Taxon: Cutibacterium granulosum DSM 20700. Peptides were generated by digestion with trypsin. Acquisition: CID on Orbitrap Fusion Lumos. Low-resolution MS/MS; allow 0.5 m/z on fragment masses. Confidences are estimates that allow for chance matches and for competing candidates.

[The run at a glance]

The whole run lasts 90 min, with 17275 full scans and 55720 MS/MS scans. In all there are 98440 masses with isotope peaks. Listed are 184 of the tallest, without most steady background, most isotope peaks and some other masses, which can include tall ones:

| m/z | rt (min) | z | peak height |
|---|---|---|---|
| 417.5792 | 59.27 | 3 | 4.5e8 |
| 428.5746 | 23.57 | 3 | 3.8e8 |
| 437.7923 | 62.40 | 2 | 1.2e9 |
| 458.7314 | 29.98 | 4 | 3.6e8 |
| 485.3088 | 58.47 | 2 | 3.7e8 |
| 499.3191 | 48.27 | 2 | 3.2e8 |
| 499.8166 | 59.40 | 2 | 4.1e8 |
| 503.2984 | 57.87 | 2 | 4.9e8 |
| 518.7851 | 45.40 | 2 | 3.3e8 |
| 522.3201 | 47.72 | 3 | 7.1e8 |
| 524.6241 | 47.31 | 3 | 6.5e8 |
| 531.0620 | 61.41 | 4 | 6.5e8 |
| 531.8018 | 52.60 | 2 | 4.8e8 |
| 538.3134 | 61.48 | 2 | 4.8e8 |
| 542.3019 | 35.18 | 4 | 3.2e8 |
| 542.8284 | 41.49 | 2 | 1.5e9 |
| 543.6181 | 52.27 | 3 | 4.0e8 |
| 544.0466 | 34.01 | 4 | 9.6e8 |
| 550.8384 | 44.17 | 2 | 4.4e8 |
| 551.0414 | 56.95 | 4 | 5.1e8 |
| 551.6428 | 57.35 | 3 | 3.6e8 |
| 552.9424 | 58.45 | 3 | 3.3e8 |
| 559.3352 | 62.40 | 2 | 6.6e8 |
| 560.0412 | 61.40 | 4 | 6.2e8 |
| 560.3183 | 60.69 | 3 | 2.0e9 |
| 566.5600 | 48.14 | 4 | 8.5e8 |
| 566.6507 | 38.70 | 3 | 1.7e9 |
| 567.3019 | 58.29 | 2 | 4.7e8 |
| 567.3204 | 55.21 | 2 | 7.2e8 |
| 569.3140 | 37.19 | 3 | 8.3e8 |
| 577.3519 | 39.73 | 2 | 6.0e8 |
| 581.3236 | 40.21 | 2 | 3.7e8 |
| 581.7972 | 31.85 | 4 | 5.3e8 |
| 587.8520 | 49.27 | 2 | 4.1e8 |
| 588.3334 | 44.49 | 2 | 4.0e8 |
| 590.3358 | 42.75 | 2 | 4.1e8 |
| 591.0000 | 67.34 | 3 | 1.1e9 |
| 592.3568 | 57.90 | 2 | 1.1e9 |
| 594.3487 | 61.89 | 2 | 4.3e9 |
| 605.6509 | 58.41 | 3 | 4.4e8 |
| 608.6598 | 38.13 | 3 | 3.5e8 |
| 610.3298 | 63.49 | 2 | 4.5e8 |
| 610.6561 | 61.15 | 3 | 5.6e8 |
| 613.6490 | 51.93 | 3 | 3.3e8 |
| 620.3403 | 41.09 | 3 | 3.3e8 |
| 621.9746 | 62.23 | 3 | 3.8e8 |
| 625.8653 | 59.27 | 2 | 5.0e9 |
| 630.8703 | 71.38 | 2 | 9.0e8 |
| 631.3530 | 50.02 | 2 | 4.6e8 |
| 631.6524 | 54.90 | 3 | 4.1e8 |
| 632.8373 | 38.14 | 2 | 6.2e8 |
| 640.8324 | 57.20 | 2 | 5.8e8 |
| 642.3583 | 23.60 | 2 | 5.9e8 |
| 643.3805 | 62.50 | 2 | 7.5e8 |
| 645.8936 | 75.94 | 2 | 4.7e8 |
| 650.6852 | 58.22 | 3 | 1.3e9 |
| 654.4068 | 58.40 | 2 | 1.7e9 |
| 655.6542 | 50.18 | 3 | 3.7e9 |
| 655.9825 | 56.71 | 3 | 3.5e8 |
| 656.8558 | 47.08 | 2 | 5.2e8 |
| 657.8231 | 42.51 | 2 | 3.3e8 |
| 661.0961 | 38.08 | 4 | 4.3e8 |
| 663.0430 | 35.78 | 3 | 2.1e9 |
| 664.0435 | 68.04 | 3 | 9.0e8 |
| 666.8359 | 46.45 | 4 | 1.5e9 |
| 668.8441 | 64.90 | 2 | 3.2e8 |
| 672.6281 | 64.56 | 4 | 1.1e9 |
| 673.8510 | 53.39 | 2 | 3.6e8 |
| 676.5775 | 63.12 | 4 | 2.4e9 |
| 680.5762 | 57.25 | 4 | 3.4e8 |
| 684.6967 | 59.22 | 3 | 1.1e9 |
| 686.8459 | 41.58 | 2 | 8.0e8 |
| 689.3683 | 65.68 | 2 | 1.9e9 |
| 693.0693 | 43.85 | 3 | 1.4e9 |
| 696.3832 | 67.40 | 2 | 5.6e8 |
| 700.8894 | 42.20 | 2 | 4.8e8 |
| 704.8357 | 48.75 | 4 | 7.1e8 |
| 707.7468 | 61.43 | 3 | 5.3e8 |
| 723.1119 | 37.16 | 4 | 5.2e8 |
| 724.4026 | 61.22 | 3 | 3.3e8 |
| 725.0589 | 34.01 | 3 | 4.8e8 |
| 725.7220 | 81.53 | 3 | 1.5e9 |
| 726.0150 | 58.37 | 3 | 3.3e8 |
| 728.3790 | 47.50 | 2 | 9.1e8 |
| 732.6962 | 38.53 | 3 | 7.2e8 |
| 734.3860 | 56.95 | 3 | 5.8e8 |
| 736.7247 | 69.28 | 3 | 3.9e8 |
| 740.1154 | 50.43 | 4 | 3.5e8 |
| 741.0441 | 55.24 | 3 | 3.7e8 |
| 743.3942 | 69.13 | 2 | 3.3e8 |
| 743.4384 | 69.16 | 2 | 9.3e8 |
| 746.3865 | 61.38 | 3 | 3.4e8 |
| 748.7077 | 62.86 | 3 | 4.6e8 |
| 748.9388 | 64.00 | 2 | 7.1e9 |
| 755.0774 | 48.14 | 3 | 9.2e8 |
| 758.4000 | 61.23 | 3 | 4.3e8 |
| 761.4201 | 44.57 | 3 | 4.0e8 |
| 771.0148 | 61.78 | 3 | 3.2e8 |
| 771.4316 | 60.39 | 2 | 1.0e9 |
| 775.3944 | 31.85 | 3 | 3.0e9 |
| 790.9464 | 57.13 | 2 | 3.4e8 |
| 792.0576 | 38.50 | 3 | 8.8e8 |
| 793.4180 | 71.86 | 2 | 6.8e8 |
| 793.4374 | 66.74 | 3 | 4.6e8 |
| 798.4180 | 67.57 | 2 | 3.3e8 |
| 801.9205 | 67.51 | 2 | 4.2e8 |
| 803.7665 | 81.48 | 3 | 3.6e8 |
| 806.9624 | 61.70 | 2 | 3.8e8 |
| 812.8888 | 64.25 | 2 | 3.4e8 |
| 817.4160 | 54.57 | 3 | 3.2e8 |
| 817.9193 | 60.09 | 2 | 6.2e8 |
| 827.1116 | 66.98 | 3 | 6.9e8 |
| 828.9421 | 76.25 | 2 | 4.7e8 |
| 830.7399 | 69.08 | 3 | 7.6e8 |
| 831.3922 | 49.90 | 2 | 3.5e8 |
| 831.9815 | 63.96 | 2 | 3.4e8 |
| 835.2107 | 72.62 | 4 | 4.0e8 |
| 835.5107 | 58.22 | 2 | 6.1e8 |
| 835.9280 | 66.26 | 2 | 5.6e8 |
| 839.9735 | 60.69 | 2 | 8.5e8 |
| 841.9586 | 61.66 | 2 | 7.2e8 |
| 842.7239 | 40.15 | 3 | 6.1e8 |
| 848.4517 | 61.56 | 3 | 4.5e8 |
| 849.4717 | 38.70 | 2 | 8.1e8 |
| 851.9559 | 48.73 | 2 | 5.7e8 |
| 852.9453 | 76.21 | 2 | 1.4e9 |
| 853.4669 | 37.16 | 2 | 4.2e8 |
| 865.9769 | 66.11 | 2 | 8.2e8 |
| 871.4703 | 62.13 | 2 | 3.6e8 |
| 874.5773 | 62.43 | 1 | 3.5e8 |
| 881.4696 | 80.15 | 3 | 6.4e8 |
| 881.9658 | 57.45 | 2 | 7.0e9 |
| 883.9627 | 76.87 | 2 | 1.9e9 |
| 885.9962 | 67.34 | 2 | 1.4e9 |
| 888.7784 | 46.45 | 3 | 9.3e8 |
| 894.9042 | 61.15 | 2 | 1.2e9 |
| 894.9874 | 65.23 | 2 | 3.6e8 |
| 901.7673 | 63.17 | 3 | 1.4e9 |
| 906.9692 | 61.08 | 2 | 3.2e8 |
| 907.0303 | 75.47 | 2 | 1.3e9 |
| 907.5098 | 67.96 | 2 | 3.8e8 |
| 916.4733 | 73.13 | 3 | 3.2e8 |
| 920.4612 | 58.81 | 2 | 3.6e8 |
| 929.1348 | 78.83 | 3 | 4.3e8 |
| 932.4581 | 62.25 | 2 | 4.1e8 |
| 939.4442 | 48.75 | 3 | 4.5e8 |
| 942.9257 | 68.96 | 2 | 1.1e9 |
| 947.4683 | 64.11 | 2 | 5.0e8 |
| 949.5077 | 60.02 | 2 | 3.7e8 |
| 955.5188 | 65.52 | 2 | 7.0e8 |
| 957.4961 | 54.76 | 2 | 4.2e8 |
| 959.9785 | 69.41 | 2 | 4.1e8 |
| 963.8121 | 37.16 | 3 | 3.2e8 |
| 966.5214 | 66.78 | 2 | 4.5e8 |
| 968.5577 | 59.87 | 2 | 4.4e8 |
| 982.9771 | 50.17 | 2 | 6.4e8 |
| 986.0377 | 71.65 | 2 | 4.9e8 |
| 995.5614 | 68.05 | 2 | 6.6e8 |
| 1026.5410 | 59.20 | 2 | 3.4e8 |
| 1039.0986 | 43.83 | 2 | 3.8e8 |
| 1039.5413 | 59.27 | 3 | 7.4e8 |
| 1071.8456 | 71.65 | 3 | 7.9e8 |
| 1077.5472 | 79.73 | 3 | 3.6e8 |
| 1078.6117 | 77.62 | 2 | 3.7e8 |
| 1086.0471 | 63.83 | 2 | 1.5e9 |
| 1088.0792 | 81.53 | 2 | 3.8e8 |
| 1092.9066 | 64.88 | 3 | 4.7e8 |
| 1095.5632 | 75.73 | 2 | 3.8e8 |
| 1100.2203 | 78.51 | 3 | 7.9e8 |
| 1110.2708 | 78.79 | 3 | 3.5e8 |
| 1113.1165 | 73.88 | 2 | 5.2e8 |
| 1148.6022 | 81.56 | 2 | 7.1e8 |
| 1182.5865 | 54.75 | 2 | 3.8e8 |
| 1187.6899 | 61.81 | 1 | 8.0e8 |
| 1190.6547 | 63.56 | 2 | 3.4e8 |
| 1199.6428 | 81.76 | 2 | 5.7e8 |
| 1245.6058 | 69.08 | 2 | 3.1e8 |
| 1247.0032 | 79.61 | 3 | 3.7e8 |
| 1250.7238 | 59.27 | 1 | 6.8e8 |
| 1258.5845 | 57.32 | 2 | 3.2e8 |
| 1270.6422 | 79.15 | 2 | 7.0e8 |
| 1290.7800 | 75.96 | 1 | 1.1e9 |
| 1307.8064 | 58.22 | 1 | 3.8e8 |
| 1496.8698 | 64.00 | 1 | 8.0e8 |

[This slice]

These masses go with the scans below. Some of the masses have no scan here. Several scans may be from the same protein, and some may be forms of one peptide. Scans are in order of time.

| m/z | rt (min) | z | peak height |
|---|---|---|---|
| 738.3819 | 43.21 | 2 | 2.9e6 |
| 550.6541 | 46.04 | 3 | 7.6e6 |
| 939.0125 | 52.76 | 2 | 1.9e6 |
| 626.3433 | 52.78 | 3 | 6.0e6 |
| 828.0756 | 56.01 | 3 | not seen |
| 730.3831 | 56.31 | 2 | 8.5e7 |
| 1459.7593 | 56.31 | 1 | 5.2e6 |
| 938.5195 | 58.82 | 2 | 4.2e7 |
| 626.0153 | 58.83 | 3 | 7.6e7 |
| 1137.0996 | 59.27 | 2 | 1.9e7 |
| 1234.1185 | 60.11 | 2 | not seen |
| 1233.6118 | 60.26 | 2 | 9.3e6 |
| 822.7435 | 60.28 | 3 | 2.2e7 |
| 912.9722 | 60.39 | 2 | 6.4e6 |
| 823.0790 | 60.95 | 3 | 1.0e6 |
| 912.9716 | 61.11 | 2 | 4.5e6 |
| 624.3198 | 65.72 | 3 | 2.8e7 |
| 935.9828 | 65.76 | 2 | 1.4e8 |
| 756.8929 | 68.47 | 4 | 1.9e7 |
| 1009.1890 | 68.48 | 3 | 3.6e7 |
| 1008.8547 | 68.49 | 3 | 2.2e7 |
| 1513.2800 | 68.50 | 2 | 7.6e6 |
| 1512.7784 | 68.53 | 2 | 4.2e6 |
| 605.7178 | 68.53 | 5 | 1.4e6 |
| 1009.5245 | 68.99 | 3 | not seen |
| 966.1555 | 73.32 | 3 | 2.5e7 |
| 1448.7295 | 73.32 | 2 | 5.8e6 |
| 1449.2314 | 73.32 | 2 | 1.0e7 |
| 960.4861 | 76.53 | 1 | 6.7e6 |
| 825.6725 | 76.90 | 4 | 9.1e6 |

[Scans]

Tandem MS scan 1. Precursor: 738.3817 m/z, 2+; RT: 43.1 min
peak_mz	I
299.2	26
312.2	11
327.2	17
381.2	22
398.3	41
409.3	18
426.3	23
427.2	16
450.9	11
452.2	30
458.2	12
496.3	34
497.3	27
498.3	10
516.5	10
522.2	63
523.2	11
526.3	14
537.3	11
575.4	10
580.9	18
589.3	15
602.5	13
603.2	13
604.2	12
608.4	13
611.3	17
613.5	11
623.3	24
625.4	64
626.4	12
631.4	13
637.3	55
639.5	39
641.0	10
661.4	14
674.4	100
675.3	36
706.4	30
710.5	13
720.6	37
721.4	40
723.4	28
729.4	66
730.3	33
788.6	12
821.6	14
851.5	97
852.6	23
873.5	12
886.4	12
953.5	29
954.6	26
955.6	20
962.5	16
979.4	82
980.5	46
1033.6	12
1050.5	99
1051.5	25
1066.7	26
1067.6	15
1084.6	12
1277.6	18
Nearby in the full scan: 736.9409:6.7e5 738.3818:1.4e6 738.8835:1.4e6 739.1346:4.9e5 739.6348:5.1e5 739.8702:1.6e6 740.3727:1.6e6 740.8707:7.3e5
Interpreted peaks:
398.3  a5
426.3  b5
497.3  b6
498.3  b6 isotope
522.2  y4
523.2  y4 isotope
608.4  b7-NH3
625.4  b7
626.4  b7 isotope
637.3  y5
639.5  y12++
710.5  a8
721.4  b8-NH3 or y6-NH3
729.4  parent-H2O++
821.6  b9-H2O
851.5  y7
852.6  y7 isotope
962.5  y8-NH3
979.4  y8
980.5  y8 isotope
1050.5  y9
1051.5  y9 isotope
1277.6  y12
Top hit: VVGGLAQLTDEM(ox)AR 99%
Source protein: Amine oxidase (H641_05123, U1FBD3)

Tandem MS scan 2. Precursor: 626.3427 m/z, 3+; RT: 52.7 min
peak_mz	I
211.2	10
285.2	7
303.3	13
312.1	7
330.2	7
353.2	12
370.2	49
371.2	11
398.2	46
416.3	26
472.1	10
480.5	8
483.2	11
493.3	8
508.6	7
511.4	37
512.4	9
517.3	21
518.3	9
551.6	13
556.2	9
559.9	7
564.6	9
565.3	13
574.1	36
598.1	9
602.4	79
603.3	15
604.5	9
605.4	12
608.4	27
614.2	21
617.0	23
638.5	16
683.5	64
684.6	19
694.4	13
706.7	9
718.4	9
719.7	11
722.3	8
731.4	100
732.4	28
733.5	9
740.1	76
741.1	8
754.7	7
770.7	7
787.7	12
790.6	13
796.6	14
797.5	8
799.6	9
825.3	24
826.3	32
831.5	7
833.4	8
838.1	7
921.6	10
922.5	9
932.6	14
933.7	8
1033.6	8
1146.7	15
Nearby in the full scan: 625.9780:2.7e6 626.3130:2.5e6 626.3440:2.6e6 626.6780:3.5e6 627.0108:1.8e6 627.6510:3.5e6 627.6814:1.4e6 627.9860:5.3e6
Interpreted peaks:
285.2  y2-H2O
303.3  y2
416.3  y3
517.3  b10++
574.1  b11++
602.4  y5
603.3  y5 isotope
638.5  b12++
718.4  b7
731.4  y6
732.4  y6 isotope
831.5  b8
838.1  y15-H2O++
932.6  b9
933.7  b9 isotope
1033.6  b10
1146.7  b11
Top hit: ALGIHPEITTLEN(deam)ALQR 95%
Source protein: Amine oxidase (H641_05123, U1FBD3)

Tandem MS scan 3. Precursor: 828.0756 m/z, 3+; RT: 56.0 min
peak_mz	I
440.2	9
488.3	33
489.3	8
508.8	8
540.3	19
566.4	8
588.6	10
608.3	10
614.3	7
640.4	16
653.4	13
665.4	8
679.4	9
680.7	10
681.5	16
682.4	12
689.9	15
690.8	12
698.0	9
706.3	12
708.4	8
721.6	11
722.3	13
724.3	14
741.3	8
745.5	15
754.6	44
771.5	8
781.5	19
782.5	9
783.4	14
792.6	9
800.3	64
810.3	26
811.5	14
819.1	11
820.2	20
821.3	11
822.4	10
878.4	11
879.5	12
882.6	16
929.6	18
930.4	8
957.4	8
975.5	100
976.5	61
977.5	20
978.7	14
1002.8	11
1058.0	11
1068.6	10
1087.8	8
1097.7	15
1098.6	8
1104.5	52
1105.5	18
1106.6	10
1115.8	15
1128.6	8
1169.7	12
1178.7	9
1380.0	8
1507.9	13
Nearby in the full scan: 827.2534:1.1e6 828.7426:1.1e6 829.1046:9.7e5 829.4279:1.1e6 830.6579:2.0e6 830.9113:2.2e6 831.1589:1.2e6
Interpreted peaks:
488.3  y9++
566.4  b5
640.4  b12++
689.9  b13++
706.3  y6
745.5  b14-H2O++
754.6  b14++
878.4  y8
957.4  y9-H2O
975.5  y9
976.5  y9 isotope
1104.5  y10
1105.5  y10 isotope
1178.7  b11
1507.9  b14
Top hit: MHALIDAQGLQTVEPGDGDM(ox)VLR 99%
Source protein: Amine oxidase (H641_05123, U1FBD3)

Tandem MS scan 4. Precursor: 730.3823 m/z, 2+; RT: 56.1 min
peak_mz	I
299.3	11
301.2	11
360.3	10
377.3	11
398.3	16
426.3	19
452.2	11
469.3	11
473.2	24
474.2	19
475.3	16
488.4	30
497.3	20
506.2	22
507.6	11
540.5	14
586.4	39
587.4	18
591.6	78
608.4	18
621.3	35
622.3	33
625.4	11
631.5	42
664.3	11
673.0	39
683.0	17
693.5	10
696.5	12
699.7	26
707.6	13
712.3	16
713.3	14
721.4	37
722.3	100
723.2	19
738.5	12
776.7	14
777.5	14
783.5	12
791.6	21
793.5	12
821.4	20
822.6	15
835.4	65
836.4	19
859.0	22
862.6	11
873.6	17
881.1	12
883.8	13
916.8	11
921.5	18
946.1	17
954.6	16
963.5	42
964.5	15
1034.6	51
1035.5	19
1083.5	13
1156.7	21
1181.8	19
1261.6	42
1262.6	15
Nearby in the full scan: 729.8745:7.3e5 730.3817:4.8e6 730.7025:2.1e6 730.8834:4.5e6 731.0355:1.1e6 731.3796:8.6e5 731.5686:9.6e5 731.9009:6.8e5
Relative to scan 1, this peptide measures about 16.00 Da lighter. The peaks in common include scan 1's b5, b6 and b7. Moved by the same mass: that scan's y4 to 506.2, y5 to 621.3, y7 to 835.4, y8 to 963.5, y9 to 1034.6.
Interpreted peaks:
377.3  y3
398.3  a5
426.3  b5
469.3  a6
497.3  b6
506.2  y4
608.4  b7-NH3
621.3  y5
625.4  b7
631.5  y12++
721.4  parent-H2O++
722.3  y6
723.2  y6 isotope
738.5  b8
821.4  b9-H2O
835.4  y7
836.4  y7 isotope
954.6  b10
963.5  y8
964.5  y8 isotope
1034.6  y9
1035.5  y9 isotope
1083.5  b11
1261.6  y12
1262.6  y12 isotope
Top hit: VVGGLAQLTDEMAR 99%
Source protein: Amine oxidase (H641_05123, U1FBD3)

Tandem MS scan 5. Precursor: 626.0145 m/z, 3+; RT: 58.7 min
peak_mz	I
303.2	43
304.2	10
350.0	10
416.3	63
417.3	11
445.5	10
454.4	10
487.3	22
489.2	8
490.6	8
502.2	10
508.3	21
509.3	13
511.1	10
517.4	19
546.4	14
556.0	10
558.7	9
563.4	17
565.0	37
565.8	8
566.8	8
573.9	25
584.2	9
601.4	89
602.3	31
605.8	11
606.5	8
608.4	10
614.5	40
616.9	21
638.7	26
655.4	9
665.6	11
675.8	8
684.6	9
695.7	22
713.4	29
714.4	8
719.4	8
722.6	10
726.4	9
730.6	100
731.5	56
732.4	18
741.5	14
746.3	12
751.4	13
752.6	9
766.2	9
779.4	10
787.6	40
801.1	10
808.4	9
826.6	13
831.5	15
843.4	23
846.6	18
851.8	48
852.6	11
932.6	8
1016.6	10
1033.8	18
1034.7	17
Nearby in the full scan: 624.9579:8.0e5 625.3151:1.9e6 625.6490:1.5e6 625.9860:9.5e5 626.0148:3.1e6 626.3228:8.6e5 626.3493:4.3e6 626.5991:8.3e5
Compared with scan 2, this peptide measures about 0.98 Da lighter. Recurring here: that scan's b8, b9, b10++, b11++, y2 and y3.
Interpreted peaks:
303.2  y2
416.3  y3
417.3  y3 isotope
487.3  y4
508.3  b10-H2O++ or y13+++
517.4  b10++
565.0  y15+++ or b11-H2O++
573.9  b11++
601.4  y5
602.3  y5 isotope
713.4  y6-NH3
714.4  y6-NH3 isotope
730.6  y6
731.5  y6 isotope
787.6  b15++
831.5  b8
843.4  y7
846.6  y15++
851.8  b16++
932.6  b9
Top hit: ALGIHPEITTLENALQR 99%
Source protein: Amine oxidase (H641_05123, U1FBD3)

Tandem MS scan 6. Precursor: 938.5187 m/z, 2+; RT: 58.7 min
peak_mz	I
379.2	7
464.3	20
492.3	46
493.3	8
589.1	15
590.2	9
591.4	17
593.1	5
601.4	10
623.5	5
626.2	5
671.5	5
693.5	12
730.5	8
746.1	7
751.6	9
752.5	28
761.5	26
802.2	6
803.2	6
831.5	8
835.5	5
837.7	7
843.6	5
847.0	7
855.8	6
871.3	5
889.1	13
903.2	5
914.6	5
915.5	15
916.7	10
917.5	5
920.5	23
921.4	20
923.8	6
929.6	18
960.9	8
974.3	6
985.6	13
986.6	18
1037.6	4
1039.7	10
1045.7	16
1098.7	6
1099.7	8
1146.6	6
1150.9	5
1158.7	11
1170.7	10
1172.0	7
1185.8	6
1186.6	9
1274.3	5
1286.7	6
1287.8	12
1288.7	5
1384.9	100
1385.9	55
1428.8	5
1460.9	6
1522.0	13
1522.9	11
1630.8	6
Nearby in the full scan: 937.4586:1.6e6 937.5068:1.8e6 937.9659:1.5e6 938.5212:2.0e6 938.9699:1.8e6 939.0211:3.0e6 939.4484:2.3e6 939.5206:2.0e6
Same neutral mass as scan 5, in a different charge state and at about the same time. Recurring here: scan 5's b8, y5, y6 and y7.
Interpreted peaks:
464.3  a5
492.3  b5
493.3  b5 isotope
601.4  y5
730.5  y6
752.5  y13-H2O++
761.5  y13++
831.5  b8
843.6  y7
903.2  y16++
914.6  b9-H2O
929.6  parent-H2O++
1045.7  y9
1146.6  b11
1158.7  y10
1287.8  y11
1288.7  y11 isotope
1384.9  y12
1385.9  y12 isotope
1460.9  b14
1522.0  y13
1522.9  y13 isotope
Top hit: ALGIHPEITTLENALQR 99%
Source protein: Amine oxidase (H641_05123, U1FBD3)

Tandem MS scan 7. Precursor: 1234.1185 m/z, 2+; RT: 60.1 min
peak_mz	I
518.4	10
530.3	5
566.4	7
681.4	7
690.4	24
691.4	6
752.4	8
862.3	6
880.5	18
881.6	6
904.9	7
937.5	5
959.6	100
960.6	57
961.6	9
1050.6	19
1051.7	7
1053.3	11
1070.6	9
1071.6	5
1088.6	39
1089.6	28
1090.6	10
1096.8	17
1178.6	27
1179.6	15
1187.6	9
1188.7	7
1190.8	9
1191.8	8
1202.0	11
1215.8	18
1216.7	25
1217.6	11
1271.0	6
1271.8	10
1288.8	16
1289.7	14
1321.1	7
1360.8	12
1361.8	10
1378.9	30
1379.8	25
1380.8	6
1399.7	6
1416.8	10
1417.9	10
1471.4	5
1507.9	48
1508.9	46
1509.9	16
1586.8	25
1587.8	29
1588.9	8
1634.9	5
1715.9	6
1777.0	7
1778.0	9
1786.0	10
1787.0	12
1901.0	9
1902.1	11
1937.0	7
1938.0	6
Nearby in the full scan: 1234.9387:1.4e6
Interpreted peaks:
518.4  y4
566.4  b5
681.4  b6
690.4  y6
691.4  y6 isotope
752.4  b7
880.5  b8
881.6  b8 isotope
937.5  b9
959.6  y9
960.6  y9 isotope
1050.6  b10
1051.7  b10 isotope
1070.6  y10-H2O
1088.6  y10
1089.6  y10 isotope
1178.6  b11
1179.6  b11 isotope
1187.6  y11
1188.7  y11 isotope
1271.8  y12-NH3
1288.8  y12
1289.7  y12 isotope
1360.8  b13-H2O
1378.9  b13
1379.8  b13 isotope
1399.7  y13-NH3
1416.8  y13
1417.9  y13 isotope
1507.9  b14
1508.9  b14 isotope
1586.8  y15
1587.8  b15-NH3
1588.9  b15-NH3 isotope
1777.0  b17
1778.0  b17 isotope
1786.0  y17
1787.0  y17 isotope
1901.0  y18
1902.1  y18 isotope
Top hit: MHALIDAQGLQTVEPGDGDMVLR picked at isotope +1 98%
Source protein: Amine oxidase (H641_05123, U1FBD3)

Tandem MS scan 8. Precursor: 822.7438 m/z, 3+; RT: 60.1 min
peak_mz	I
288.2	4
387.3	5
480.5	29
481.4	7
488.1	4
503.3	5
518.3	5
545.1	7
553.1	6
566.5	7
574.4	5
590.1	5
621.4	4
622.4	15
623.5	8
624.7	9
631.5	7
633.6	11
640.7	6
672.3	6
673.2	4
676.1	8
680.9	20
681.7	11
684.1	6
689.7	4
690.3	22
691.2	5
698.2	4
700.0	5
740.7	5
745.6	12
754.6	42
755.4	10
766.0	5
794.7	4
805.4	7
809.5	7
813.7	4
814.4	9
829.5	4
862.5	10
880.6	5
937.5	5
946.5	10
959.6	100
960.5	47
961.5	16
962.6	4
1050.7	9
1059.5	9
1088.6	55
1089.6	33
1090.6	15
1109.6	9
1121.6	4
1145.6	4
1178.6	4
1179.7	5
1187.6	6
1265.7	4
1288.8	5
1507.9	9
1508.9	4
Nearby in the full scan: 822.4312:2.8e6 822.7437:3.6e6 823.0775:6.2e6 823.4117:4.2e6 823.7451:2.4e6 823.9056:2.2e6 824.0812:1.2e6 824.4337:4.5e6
Against scan 3, this peptide measures about 16.00 Da lighter. Shared peaks include scan 3's b5, b11, b12++, b14 and b14++. Shifted by that mass, divided by the ion's charge: that scan's y8 to 862.5, y9 to 959.6, y9++ to 480.5, y10 to 1088.6.
Interpreted peaks:
288.2  y2
387.3  y3
480.5  y9++
518.3  y4
566.5  b5
590.1  b11++
631.5  b12-H2O++
633.6  y5
640.7  b12++
680.9  b13-H2O++
690.3  b13++ or y6
700.0  y13-H2O++
745.6  b14-H2O++
754.6  b14++
805.4  y7
862.5  y8
880.6  b8
937.5  b9
959.6  y9
960.5  y9 isotope
1050.7  b10
1088.6  y10
1089.6  y10 isotope
1178.6  b11
1187.6  y11
1288.8  y12
1507.9  b14
1508.9  b14 isotope
Top hit: MHALIDAQGLQTVEPGDGDMVLR 99%
Source protein: Amine oxidase (H641_05123, U1FBD3)

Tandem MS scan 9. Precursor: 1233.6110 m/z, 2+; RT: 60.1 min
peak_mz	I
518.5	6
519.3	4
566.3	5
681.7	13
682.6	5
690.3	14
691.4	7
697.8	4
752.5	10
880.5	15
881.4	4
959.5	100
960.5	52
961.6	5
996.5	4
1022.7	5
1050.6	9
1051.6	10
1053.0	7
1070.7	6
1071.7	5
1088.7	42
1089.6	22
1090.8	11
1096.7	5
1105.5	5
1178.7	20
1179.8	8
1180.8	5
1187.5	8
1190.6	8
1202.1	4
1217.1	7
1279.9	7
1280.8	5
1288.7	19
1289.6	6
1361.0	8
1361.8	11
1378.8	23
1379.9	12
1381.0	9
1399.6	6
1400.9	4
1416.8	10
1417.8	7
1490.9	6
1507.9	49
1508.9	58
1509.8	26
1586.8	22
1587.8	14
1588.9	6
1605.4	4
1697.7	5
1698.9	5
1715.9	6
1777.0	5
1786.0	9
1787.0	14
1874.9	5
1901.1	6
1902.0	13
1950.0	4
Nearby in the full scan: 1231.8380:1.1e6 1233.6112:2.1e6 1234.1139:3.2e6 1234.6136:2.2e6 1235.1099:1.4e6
Same neutral mass as scan 8, at another charge and at about the same time. Shared peaks include scan 8's b10, b11, b14, y4, y9, y10, y11 and y12.
Interpreted peaks:
518.5  y4
566.3  b5
681.7  b6 or b13-NH3++
690.3  y6
691.4  y6 isotope
752.5  b7
880.5  b8
881.4  b8 isotope
959.5  y9
960.5  y9 isotope
1022.7  a10
1050.6  b10
1088.7  y10
1089.6  y10 isotope
1178.7  b11
1179.8  b11 isotope
1187.5  y11
1279.9  b12
1280.8  b12 isotope
1288.7  y12
1289.6  y12 isotope
1361.8  b13-NH3
1378.8  b13
1379.9  b13 isotope
1399.6  y13-NH3
1416.8  y13
1417.8  y13 isotope
1490.9  b14-NH3
1507.9  b14
1586.8  y15
1697.7  y16-NH3
1698.9  y16-NH3 isotope
1777.0  b17
1786.0  y17
1901.1  y18
Top hit: MHALIDAQGLQTVEPGDGDMVLR 99%
Source protein: Amine oxidase (H641_05123, U1FBD3)

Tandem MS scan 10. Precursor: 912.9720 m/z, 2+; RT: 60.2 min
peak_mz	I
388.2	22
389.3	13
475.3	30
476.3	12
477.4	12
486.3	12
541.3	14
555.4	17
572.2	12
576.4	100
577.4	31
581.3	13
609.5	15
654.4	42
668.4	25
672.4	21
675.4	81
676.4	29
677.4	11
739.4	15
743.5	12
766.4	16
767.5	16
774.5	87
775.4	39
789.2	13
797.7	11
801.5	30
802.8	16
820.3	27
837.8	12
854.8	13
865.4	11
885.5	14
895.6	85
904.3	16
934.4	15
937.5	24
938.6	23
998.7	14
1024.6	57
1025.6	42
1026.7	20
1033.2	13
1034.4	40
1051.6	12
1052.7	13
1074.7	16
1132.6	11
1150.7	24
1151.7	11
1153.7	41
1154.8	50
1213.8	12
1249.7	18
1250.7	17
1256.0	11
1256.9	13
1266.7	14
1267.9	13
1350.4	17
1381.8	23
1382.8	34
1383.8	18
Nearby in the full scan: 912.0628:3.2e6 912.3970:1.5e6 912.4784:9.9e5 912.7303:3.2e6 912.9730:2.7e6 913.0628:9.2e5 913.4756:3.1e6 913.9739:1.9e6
Interpreted peaks:
388.2  y4
475.3  y5
476.3  y5 isotope
541.3  b6-H2O
576.4  y6
577.4  y6 isotope
654.4  b7-H2O
672.4  b7
675.4  y7
676.4  y7 isotope
774.5  y8
775.4  y8 isotope
801.5  b8
937.5  y9
1024.6  y10
1025.6  y10 isotope
1051.6  b10
1132.6  b11-H2O
1150.7  b11
1151.7  b11 isotope
1153.7  y11
1249.7  b12
1250.7  b12 isotope
1266.7  y12
1267.9  y12 isotope
1381.8  y13
Top hit: VSTGVDLESYVVTSGGVR 99%
Source protein: Amine oxidase (H641_05123, U1FBD3)

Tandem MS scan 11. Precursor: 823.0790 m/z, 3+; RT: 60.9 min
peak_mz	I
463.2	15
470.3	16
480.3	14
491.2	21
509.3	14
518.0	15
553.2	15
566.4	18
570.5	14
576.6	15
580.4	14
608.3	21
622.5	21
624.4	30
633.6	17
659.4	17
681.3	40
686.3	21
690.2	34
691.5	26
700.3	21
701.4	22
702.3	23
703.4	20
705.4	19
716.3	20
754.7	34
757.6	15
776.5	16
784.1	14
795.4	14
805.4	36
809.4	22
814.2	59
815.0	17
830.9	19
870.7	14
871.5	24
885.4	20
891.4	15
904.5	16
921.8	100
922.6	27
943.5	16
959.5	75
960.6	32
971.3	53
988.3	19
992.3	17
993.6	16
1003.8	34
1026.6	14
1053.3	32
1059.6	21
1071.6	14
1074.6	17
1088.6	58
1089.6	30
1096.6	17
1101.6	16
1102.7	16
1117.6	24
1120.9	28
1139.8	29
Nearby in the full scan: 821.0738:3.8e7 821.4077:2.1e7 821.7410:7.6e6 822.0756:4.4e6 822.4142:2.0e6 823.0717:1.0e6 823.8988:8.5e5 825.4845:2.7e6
Interpreted peaks:
566.4  b5
681.3  b6
690.2  b13++ or y6
754.7  b14++
805.4  y7
959.5  y9
960.6  y9 isotope
1088.6  y10
1089.6  y10 isotope
Top hit: MHALIDAQGLQTVEPGDGDMVLR picked at isotope +1 90%
Source protein: Amine oxidase (H641_05123, U1FBD3)

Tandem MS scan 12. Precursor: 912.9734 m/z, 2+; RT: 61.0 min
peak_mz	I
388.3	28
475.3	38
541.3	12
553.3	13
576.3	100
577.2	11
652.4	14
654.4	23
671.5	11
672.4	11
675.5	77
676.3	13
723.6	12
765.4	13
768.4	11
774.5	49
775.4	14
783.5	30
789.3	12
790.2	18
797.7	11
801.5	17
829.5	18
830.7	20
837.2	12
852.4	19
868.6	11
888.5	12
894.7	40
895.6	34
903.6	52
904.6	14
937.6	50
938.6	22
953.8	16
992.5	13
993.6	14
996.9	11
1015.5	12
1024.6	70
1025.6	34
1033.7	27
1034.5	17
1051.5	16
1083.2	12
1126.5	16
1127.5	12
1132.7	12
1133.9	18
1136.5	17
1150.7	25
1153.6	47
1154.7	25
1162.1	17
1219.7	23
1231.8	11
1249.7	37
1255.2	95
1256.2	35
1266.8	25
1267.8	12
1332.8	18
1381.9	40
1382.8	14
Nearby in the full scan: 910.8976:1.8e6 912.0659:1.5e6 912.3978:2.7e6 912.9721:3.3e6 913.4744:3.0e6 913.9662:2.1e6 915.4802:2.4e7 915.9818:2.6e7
The same precursor as scan 10. The peaks in common include scan 10's y6, y7, y8, y9, y10, y11, y12 and y13.
Interpreted peaks:
388.3  y4
475.3  y5
541.3  b6-H2O
576.3  y6
577.2  y6 isotope
654.4  b7-H2O
672.4  b7
675.5  y7
676.3  y7 isotope
774.5  y8
775.4  y8 isotope
783.5  b8-H2O
801.5  b8
888.5  b9
903.6  parent-H2O++
937.6  y9
938.6  y9 isotope
1024.6  y10
1025.6  y10 isotope
1051.5  b10
1150.7  b11
1153.6  y11
1154.7  y11 isotope
1249.7  b12
1266.8  y12
1267.8  y12 isotope
1381.9  y13
1382.8  y13 isotope
Top hit: VSTGVDLESYVVTSGGVR 99%
Source protein: Amine oxidase (H641_05123, U1FBD3)

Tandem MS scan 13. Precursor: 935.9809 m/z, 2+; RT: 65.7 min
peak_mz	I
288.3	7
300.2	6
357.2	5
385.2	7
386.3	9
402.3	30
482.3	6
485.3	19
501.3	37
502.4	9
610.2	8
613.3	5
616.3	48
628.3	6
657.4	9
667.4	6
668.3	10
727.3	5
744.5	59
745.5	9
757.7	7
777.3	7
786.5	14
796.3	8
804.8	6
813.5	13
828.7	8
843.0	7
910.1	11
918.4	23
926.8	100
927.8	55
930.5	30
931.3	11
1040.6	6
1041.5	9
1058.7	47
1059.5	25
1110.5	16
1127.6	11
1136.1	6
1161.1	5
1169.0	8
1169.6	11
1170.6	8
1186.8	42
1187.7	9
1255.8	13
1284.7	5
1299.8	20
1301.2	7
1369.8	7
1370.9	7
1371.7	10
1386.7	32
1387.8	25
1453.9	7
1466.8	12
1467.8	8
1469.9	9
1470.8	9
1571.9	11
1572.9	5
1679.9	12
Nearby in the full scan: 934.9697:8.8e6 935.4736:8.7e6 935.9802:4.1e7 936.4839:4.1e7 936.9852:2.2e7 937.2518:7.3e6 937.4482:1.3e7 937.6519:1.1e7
Interpreted peaks:
288.3  y2
300.2  b2
357.2  b3
385.2  y3-NH3
402.3  y3
485.3  b4
501.3  y4
502.4  y4 isotope
616.3  y5
657.4  a6
667.4  b6-H2O
668.3  b6-NH3
727.3  y6-NH3
744.5  y6
745.5  y6 isotope
786.5  y13++
796.3  b7-NH3
813.5  b7
843.0  y14++
926.8  parent-H2O++
930.5  y7
1040.6  y8-H2O
1041.5  y8-NH3
1058.7  y8
1059.5  y8 isotope
1110.5  b9-NH3
1127.6  b9
1169.6  y9-NH3
1170.6  y9-NH3 isotope
1186.8  y9
1187.7  y9 isotope
1255.8  b10
1299.8  y10
1369.8  y11-NH3
1370.9  b11
1386.7  y11
1387.8  y11 isotope
1469.9  b12
1470.8  b12 isotope
1571.9  y13
1572.9  y13 isotope
1679.9  b14-NH3
Top hit: WLGQSLQQWQDVNLR 99%
Source protein: Amine oxidase (H641_05123, U1FBD3)

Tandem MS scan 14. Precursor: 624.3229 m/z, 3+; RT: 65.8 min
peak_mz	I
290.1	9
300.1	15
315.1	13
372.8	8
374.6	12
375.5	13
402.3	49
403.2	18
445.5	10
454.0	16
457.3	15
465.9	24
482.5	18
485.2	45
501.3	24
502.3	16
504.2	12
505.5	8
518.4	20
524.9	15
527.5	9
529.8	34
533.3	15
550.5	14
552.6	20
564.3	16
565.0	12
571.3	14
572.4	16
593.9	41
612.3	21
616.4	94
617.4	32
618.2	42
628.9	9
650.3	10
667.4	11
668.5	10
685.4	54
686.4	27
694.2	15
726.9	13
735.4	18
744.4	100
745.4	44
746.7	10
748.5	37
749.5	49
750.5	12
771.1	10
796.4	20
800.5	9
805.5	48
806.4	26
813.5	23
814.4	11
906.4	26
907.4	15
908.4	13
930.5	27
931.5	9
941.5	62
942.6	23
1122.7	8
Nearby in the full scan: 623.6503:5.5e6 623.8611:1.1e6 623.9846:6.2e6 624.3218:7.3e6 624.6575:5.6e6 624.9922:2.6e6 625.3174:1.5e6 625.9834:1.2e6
The same neutral mass as scan 13, at another charge and at about the same time. The peaks in common include scan 13's b2, b4, b7, y3, y4, y5, y6 and y7.
Interpreted peaks:
300.1  b2
372.8  y6++
402.3  y3
403.2  y3 isotope
465.9  y7++
485.2  b4
501.3  y4
529.8  y8++
564.3  b9++
572.4  b5
593.9  y9++
616.4  y5
617.4  y5 isotope
667.4  b6-H2O
685.4  b6
686.4  b6 isotope
694.2  y11++
735.4  b12++
744.4  y6
745.4  y6 isotope
813.5  b7
814.4  b7 isotope
930.5  y7
931.5  y7 isotope
941.5  b8
942.6  b8 isotope
Top hit: WLGQSLQQWQDVNLR 99%
Source protein: Amine oxidase (H641_05123, U1FBD3)

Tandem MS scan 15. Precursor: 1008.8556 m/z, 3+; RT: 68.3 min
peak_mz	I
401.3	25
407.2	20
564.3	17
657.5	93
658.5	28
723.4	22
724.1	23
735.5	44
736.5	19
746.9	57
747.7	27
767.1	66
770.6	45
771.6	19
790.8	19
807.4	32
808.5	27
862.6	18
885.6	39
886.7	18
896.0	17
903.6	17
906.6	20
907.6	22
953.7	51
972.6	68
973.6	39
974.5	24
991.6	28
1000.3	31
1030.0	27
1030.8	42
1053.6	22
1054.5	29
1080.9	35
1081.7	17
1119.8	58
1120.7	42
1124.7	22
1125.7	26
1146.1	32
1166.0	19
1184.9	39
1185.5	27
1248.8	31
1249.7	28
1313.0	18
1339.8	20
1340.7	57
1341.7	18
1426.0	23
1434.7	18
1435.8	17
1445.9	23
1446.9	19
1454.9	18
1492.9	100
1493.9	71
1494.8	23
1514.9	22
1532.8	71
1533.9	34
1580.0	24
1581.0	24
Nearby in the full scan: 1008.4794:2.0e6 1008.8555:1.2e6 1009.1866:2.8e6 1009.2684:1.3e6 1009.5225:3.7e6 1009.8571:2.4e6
Interpreted peaks:
401.3  y3
657.5  y6
658.5  y6 isotope
723.4  b13++
735.5  b6
736.5  b6 isotope
746.9  y13++
767.1  b14++
770.6  y7
771.6  y7 isotope
790.8  y14++
885.6  y8
886.7  y8 isotope
903.6  b8
953.7  b17++
972.6  y9
973.6  y9 isotope
1119.8  y10
1120.7  y10 isotope
1184.9  b21++
1248.8  y11
1249.7  y11 isotope
1313.0  b24++
1426.0  b26++
1445.9  b13
1446.9  b13 isotope
1492.9  y13
1493.9  y13 isotope
1514.9  b14-H2O
1532.8  b14
1533.9  b14 isotope
1580.0  y14
1581.0  y14 isotope
Top hit: KIHVEQPAAQDDLSPFEFSDLGQALLR 99%
Source protein: Amine oxidase (H641_05123, U1FBD3)

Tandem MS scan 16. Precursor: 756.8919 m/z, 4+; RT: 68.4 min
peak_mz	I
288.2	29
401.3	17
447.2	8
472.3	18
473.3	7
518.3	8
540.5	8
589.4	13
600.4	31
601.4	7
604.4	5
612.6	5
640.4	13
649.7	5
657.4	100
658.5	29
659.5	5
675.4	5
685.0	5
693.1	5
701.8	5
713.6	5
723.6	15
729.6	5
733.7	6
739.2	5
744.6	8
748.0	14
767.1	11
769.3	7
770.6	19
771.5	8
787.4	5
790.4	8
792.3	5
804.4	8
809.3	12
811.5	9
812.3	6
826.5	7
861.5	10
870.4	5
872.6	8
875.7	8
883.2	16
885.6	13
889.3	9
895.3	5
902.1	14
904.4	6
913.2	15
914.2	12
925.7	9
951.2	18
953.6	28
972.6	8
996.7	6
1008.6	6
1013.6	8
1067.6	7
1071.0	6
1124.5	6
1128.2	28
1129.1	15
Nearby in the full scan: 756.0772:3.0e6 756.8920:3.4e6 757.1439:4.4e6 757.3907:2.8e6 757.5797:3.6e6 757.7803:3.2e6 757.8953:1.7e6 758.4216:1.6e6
Same neutral mass as scan 15, in a different charge state and at about the same time. Shared peaks include scan 15's b14++, b17++, y3, y6, y7, y8, y9 and y14++.
Interpreted peaks:
288.2  y2
401.3  y3
472.3  y4
473.3  y4 isotope
589.4  b5-H2O
600.4  y5
601.4  y5 isotope
640.4  y6-NH3
657.4  y6
658.5  y6 isotope
723.6  b13++
767.1  b14++
770.6  y7
771.5  y7 isotope
790.4  y14++
809.3  b22+++
885.6  y8
889.3  b16++
904.4  y16++
913.2  b25+++
951.2  b26+++
953.6  b17++
972.6  y9
1128.2  b20++
Top hit: KIHVEQPAAQDDLSPFEFSDLGQALLR 99%
Source protein: Amine oxidase (H641_05123, U1FBD3)

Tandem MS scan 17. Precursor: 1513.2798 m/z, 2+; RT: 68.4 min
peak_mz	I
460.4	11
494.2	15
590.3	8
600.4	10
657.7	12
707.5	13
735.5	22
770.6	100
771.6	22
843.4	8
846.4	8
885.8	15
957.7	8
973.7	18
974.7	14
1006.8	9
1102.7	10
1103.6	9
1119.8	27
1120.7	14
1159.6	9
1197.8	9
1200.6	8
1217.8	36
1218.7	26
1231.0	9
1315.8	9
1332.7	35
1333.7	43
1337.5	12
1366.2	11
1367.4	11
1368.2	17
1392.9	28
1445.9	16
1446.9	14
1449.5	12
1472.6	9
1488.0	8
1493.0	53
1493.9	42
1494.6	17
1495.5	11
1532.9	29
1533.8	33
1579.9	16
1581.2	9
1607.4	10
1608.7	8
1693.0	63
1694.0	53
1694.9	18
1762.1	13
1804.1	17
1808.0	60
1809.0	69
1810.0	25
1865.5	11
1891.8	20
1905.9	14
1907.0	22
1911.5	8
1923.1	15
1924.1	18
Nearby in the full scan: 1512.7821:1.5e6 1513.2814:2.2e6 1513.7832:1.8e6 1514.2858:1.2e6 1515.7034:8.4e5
Interpreted peaks:
460.4  b4-H2O
590.3  b5-NH3
600.4  y5
707.5  a6
735.5  b6
770.6  y7
771.6  y7 isotope
885.8  y8
957.7  b9-NH3
974.7  b9
1102.7  b10
1119.8  y10
1120.7  y10 isotope
1200.6  b11-NH3
1217.8  b11
1218.7  b11 isotope
1315.8  b12-NH3
1332.7  b12
1445.9  b13
1446.9  b13 isotope
1493.0  y13
1493.9  y13 isotope
1532.9  b14
1533.8  b14 isotope
1579.9  y14
1693.0  y15
1694.0  y15 isotope
1808.0  y16
1809.0  y16 isotope
1923.1  y17
1924.1  y17 isotope
Top hit: KIHVEQPAAQDDLSPFEFSDLGQALLR picked at isotope +1 60%; or KIHVEQPAAQ(deam)DDLSPFEFSDLGQALLR 30%
A deamidated peptide is hard to tell from a heavier isotope of the unmodified one.
Source protein: Amine oxidase (H641_05123, U1FBD3)

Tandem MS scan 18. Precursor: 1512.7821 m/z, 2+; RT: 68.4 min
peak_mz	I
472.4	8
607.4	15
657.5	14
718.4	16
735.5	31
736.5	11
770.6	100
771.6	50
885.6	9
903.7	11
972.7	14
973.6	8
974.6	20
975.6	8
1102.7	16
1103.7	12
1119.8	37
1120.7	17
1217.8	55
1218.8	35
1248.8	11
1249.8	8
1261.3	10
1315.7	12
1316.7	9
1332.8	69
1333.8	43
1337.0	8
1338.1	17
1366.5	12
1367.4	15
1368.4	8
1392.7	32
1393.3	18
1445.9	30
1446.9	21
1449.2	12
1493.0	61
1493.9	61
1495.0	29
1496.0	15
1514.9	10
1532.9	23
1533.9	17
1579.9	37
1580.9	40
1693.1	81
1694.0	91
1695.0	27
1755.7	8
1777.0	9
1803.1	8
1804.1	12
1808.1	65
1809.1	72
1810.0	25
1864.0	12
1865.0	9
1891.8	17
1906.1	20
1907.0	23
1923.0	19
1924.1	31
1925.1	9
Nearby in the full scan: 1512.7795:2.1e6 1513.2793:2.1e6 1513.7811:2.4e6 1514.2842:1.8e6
Same neutral mass as scan 15, at another charge and at about the same time. Shared peaks include that scan's b14, y6, y7, y9, y10, y11, y13 and y14.
Interpreted peaks:
472.4  y4
607.4  b5
657.5  y6
718.4  b6-NH3
735.5  b6
736.5  b6 isotope
770.6  y7
771.6  y7 isotope
885.6  b8-H2O or y8
903.7  b8
972.7  y9
973.6  y9 isotope
974.6  b9
975.6  b9 isotope
1102.7  b10
1103.7  b10 isotope
1119.8  y10
1120.7  y10 isotope
1217.8  b11
1218.8  b11 isotope
1248.8  y11
1249.8  y11 isotope
1315.7  b12-NH3
1316.7  b12-NH3 isotope
1332.8  b12
1333.8  b12 isotope
1392.7  y25++
1445.9  b13
1446.9  b13 isotope
1449.2  y26++
1493.0  y13
1493.9  y13 isotope
1514.9  b14-H2O
1532.9  b14
1533.9  b14 isotope
1579.9  y14
1580.9  y14 isotope
1693.1  y15
1694.0  y15 isotope
1777.0  b16
1808.1  y16
1809.1  y16 isotope
1906.1  b17
1907.0  b17 isotope
1923.0  y17
Top hit: KIHVEQPAAQDDLSPFEFSDLGQALLR 99%
Source protein: Amine oxidase (H641_05123, U1FBD3)

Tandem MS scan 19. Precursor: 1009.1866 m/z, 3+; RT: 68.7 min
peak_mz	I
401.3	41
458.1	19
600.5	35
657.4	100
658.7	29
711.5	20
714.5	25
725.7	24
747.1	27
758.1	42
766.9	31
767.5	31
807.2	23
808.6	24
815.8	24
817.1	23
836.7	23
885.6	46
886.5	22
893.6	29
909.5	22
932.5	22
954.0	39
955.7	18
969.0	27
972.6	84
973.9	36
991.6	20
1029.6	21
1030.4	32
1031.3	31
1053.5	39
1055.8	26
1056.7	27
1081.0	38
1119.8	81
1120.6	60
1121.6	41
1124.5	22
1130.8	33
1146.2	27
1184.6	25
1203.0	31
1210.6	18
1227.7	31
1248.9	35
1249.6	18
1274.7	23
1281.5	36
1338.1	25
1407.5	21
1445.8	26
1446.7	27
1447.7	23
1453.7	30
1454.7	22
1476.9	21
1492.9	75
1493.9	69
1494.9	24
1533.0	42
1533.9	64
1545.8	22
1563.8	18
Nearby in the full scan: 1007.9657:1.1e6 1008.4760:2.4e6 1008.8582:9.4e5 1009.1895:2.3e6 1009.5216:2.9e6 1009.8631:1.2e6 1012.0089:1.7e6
Interpreted peaks:
401.3  y3
600.5  y5
657.4  y6
747.1  y13++
758.1  b14-H2O++
766.9  b14++
815.8  b15++
885.6  y8
886.5  y8 isotope
955.7  y9-NH3
972.6  y9
1119.8  y10
1120.6  y10 isotope
1184.6  b21++
1248.9  y11
1445.8  b13
1446.7  b13 isotope
1492.9  y13
1493.9  y13 isotope
1533.0  b14
Top hit: KIHVEQPAAQDDLSPFEFSDLGQALLR picked at isotope +1 40%; or KIHVEQPAAQ(deam)DDLSPFEFSDLGQALLR 30%; or KIHVEQ(deam)PAAQDDLSPFEFSDLGQALLR 15%
Source protein: Amine oxidase (H641_05123, U1FBD3), if the peptide is right

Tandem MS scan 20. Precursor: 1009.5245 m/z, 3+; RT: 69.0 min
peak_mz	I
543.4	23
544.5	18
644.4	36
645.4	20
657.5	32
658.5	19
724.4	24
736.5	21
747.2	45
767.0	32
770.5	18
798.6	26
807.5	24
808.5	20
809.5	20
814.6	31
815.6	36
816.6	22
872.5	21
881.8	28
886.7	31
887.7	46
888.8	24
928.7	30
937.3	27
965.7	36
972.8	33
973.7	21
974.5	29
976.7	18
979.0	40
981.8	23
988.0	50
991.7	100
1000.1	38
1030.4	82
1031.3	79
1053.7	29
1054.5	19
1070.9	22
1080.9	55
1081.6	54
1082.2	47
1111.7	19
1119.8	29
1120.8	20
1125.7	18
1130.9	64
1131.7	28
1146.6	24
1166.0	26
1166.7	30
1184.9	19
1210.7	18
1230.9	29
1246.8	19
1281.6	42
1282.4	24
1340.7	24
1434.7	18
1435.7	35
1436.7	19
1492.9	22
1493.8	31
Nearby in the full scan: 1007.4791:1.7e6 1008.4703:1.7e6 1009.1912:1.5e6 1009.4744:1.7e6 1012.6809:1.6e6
Interpreted peaks:
657.5  y6
747.2  y13++
767.0  b14++
770.5  y7
815.6  b15++
928.7  y25+++
972.8  y9
973.7  y9 isotope
974.5  b9
1070.9  b19++
1119.8  y10
1120.8  y10 isotope
1184.9  b21++
1492.9  y13
Top hit: KIHVEQPAAQDDLSPFEFSDLGQALLR picked at isotope +2 90%
Source protein: Amine oxidase (H641_05123, U1FBD3)

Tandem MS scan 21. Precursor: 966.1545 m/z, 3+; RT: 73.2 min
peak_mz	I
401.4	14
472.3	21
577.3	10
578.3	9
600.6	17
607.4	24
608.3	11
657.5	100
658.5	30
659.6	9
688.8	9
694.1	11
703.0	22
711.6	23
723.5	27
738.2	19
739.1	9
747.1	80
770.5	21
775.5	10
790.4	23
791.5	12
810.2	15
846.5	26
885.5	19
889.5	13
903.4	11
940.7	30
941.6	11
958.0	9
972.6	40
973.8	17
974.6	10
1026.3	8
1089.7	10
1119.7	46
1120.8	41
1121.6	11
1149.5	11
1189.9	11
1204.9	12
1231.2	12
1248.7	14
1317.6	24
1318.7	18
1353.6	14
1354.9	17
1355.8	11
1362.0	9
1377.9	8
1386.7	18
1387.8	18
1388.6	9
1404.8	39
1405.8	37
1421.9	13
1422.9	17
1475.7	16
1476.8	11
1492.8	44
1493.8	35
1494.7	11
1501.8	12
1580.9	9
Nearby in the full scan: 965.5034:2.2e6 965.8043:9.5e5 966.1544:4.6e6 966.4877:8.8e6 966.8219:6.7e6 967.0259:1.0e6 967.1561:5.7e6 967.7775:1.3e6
Relative to scan 16, the neutral mass is about 128.10 Da lighter. Shared peaks include that scan's y3, y4, y5, y6, y7, y8, y9 and y14++. Moved by the same mass, divided by the ion's charge: scan 16's b14++ to 703.0 (b13++ here), b17++ to 889.5 (b16++ here).
Interpreted peaks:
401.4  y3
472.3  y4
600.6  y5
607.4  b5
608.3  b5 isotope
657.5  y6
658.5  y6 isotope
694.1  b13-H2O++
703.0  b13++
747.1  y13++
770.5  y7
775.5  b7
790.4  y14++
846.5  b8
885.5  y8
889.5  b16++
972.6  y9
973.8  y9 isotope
1026.3  y18++
1119.7  y10
1248.7  y11
1317.6  b12
1318.7  b12 isotope
1362.0  b25++
1386.7  b13-H2O
1387.8  b13-H2O isotope
1404.8  b13
1405.8  b13 isotope
1492.8  y13
1493.8  y13 isotope
1501.8  b14
Top hit: IHVEQPAAQDDLSPFEFSDLGQALLR 99%
Source protein: Amine oxidase (H641_05123, U1FBD3)

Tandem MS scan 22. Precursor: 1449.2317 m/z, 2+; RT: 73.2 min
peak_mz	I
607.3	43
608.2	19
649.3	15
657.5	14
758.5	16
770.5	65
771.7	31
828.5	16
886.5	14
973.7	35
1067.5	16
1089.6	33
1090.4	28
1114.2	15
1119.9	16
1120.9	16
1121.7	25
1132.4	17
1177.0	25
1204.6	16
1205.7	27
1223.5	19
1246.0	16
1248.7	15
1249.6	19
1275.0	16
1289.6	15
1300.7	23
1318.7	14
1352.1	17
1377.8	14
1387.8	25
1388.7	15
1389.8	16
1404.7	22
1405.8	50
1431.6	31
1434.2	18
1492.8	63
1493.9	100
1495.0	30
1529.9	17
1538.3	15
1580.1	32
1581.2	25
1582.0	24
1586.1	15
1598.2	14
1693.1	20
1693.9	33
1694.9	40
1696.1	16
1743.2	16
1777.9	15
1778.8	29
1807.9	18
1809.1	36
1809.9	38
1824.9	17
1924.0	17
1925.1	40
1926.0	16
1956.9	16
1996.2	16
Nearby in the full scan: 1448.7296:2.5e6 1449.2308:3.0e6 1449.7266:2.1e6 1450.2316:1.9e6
Interpreted peaks:
607.3  b5
608.2  b5 isotope
657.5  y6
758.5  b7-NH3
770.5  y7
828.5  b8-H2O
1089.6  b10
1090.4  b10 isotope
1204.6  b11
1248.7  y11
1289.6  a12
1300.7  b12-NH3
1377.8  y12-H2O
1387.8  b13-NH3
1388.7  b13-NH3 isotope
1404.7  b13
1492.8  y13
1580.1  y14
1581.2  y14 isotope
1693.1  y15
1777.9  b16
1807.9  y16
1925.1  b17
1926.0  b17 isotope
Top hit: IHVEQPAAQDDLSPFEFSDLGQALLR picked at isotope +1 60%; or IHVEQPAAQ(deam)DDLSPFEFSDLGQALLR 20%; or IHVEQ(deam)PAAQDDLSPFEFSDLGQALLR 10%
A deamidated peptide is hard to tell from a heavier isotope of the unmodified one.
Source protein: Amine oxidase (H641_05123, U1FBD3)

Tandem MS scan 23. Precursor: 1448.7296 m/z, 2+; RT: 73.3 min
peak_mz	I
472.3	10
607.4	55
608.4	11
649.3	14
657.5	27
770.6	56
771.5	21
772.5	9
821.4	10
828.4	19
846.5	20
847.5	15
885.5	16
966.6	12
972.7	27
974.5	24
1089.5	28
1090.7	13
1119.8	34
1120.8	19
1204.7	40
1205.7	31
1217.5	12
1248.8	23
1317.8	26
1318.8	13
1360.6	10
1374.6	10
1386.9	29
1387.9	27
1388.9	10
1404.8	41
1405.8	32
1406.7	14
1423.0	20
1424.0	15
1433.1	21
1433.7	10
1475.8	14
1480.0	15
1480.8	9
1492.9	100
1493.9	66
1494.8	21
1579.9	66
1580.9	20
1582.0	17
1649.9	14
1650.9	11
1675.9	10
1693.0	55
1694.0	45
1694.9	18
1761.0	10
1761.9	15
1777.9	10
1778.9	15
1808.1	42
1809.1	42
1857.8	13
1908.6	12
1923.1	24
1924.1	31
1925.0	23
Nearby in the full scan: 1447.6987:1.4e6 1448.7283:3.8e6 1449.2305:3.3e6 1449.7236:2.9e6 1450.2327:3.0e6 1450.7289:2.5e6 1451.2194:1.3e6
The same neutral mass as scan 21, in a different charge state and at about the same time. The peaks in common include that scan's y4, y6, y7, y8, y9, y10, y11 and y13.
Interpreted peaks:
472.3  y4
607.4  b5
608.4  b5 isotope
657.5  y6
770.6  y7
771.5  y7 isotope
846.5  b8
885.5  y8
972.7  y9
974.5  b9
1089.5  b10
1090.7  b10 isotope
1119.8  y10
1120.8  y10 isotope
1204.7  b11
1205.7  b11 isotope
1248.8  y11
1317.8  b12
1318.8  b12 isotope
1404.8  b13
1405.8  b13 isotope
1492.9  y13
1493.9  y13 isotope
1579.9  y14
1580.9  y14 isotope
1693.0  y15
1694.0  y15 isotope
1761.0  b16-NH3
1777.9  b16
1808.1  y16
1809.1  y16 isotope
1923.1  y17
1924.1  y17 isotope
1925.0  b17
Top hit: IHVEQPAAQDDLSPFEFSDLGQALLR 99%
Source protein: Amine oxidase (H641_05123, U1FBD3)

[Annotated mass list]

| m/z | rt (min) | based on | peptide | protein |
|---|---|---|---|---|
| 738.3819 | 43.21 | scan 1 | VVGGLAQLTDEM(ox)AR | Amine oxidase (U1FBD3) |
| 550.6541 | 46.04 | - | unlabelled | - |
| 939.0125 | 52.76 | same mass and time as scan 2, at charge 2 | ALGIHPEITTLEN(deam)ALQR | Amine oxidase (U1FBD3) |
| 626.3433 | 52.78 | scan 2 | ALGIHPEITTLEN(deam)ALQR | Amine oxidase (U1FBD3) |
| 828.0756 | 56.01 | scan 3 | MHALIDAQGLQTVEPGDGDM(ox)VLR | Amine oxidase (U1FBD3) |
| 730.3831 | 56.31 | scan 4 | VVGGLAQLTDEMAR | Amine oxidase (U1FBD3) |
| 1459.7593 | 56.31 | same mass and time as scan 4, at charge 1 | VVGGLAQLTDEMAR | Amine oxidase (U1FBD3) |
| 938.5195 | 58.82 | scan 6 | ALGIHPEITTLENALQR | Amine oxidase (U1FBD3) |
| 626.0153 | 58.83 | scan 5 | ALGIHPEITTLENALQR | Amine oxidase (U1FBD3) |
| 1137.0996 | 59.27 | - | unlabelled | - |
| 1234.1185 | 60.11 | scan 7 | MHALIDAQGLQTVEPGDGDMVLR picked at isotope +1 | Amine oxidase (U1FBD3) |
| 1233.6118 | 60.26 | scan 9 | MHALIDAQGLQTVEPGDGDMVLR | Amine oxidase (U1FBD3) |
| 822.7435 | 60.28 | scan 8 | MHALIDAQGLQTVEPGDGDMVLR | Amine oxidase (U1FBD3) |
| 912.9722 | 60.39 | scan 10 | VSTGVDLESYVVTSGGVR | Amine oxidase (U1FBD3) |
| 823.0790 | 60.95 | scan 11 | MHALIDAQGLQTVEPGDGDMVLR picked at isotope +1 | Amine oxidase (U1FBD3) |
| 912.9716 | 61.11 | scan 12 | VSTGVDLESYVVTSGGVR | Amine oxidase (U1FBD3) |
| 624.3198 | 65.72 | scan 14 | WLGQSLQQWQDVNLR | Amine oxidase (U1FBD3) |
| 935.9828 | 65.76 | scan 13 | WLGQSLQQWQDVNLR | Amine oxidase (U1FBD3) |
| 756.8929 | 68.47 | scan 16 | KIHVEQPAAQDDLSPFEFSDLGQALLR | Amine oxidase (U1FBD3) |
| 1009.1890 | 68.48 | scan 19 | KIHVEQPAAQDDLSPFEFSDLGQALLR picked at isotope +1 (only a guess) | Amine oxidase (U1FBD3), if the peptide is right |
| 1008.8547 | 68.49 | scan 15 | KIHVEQPAAQDDLSPFEFSDLGQALLR | Amine oxidase (U1FBD3) |
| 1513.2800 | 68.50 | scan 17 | KIHVEQPAAQDDLSPFEFSDLGQALLR picked at isotope +1 (uncertain) | Amine oxidase (U1FBD3) |
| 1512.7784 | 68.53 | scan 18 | KIHVEQPAAQDDLSPFEFSDLGQALLR | Amine oxidase (U1FBD3) |
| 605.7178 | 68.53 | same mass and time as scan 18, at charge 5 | KIHVEQPAAQDDLSPFEFSDLGQALLR | Amine oxidase (U1FBD3) |
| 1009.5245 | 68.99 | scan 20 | KIHVEQPAAQDDLSPFEFSDLGQALLR picked at isotope +2 | Amine oxidase (U1FBD3) |
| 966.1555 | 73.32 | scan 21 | IHVEQPAAQDDLSPFEFSDLGQALLR | Amine oxidase (U1FBD3) |
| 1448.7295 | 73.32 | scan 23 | IHVEQPAAQDDLSPFEFSDLGQALLR | Amine oxidase (U1FBD3) |
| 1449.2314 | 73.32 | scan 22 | IHVEQPAAQDDLSPFEFSDLGQALLR picked at isotope +1 (uncertain) | Amine oxidase (U1FBD3) |
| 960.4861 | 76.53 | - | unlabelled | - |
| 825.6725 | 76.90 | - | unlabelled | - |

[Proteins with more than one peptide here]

- Scans 1, 2, 3, 4, 5, 6, 7, 8, 9, 10, 11, 12, 13, 14, 15, 16, 17, 18, 20, 21, 22 and 23: 7 peptides of Amine oxidase (H641_05123, U1FBD3). These scans cover residues 65-87, 94-120, 141-155, 170-204 and 208-221 of its 453 residues. Scan 19 may belong here too.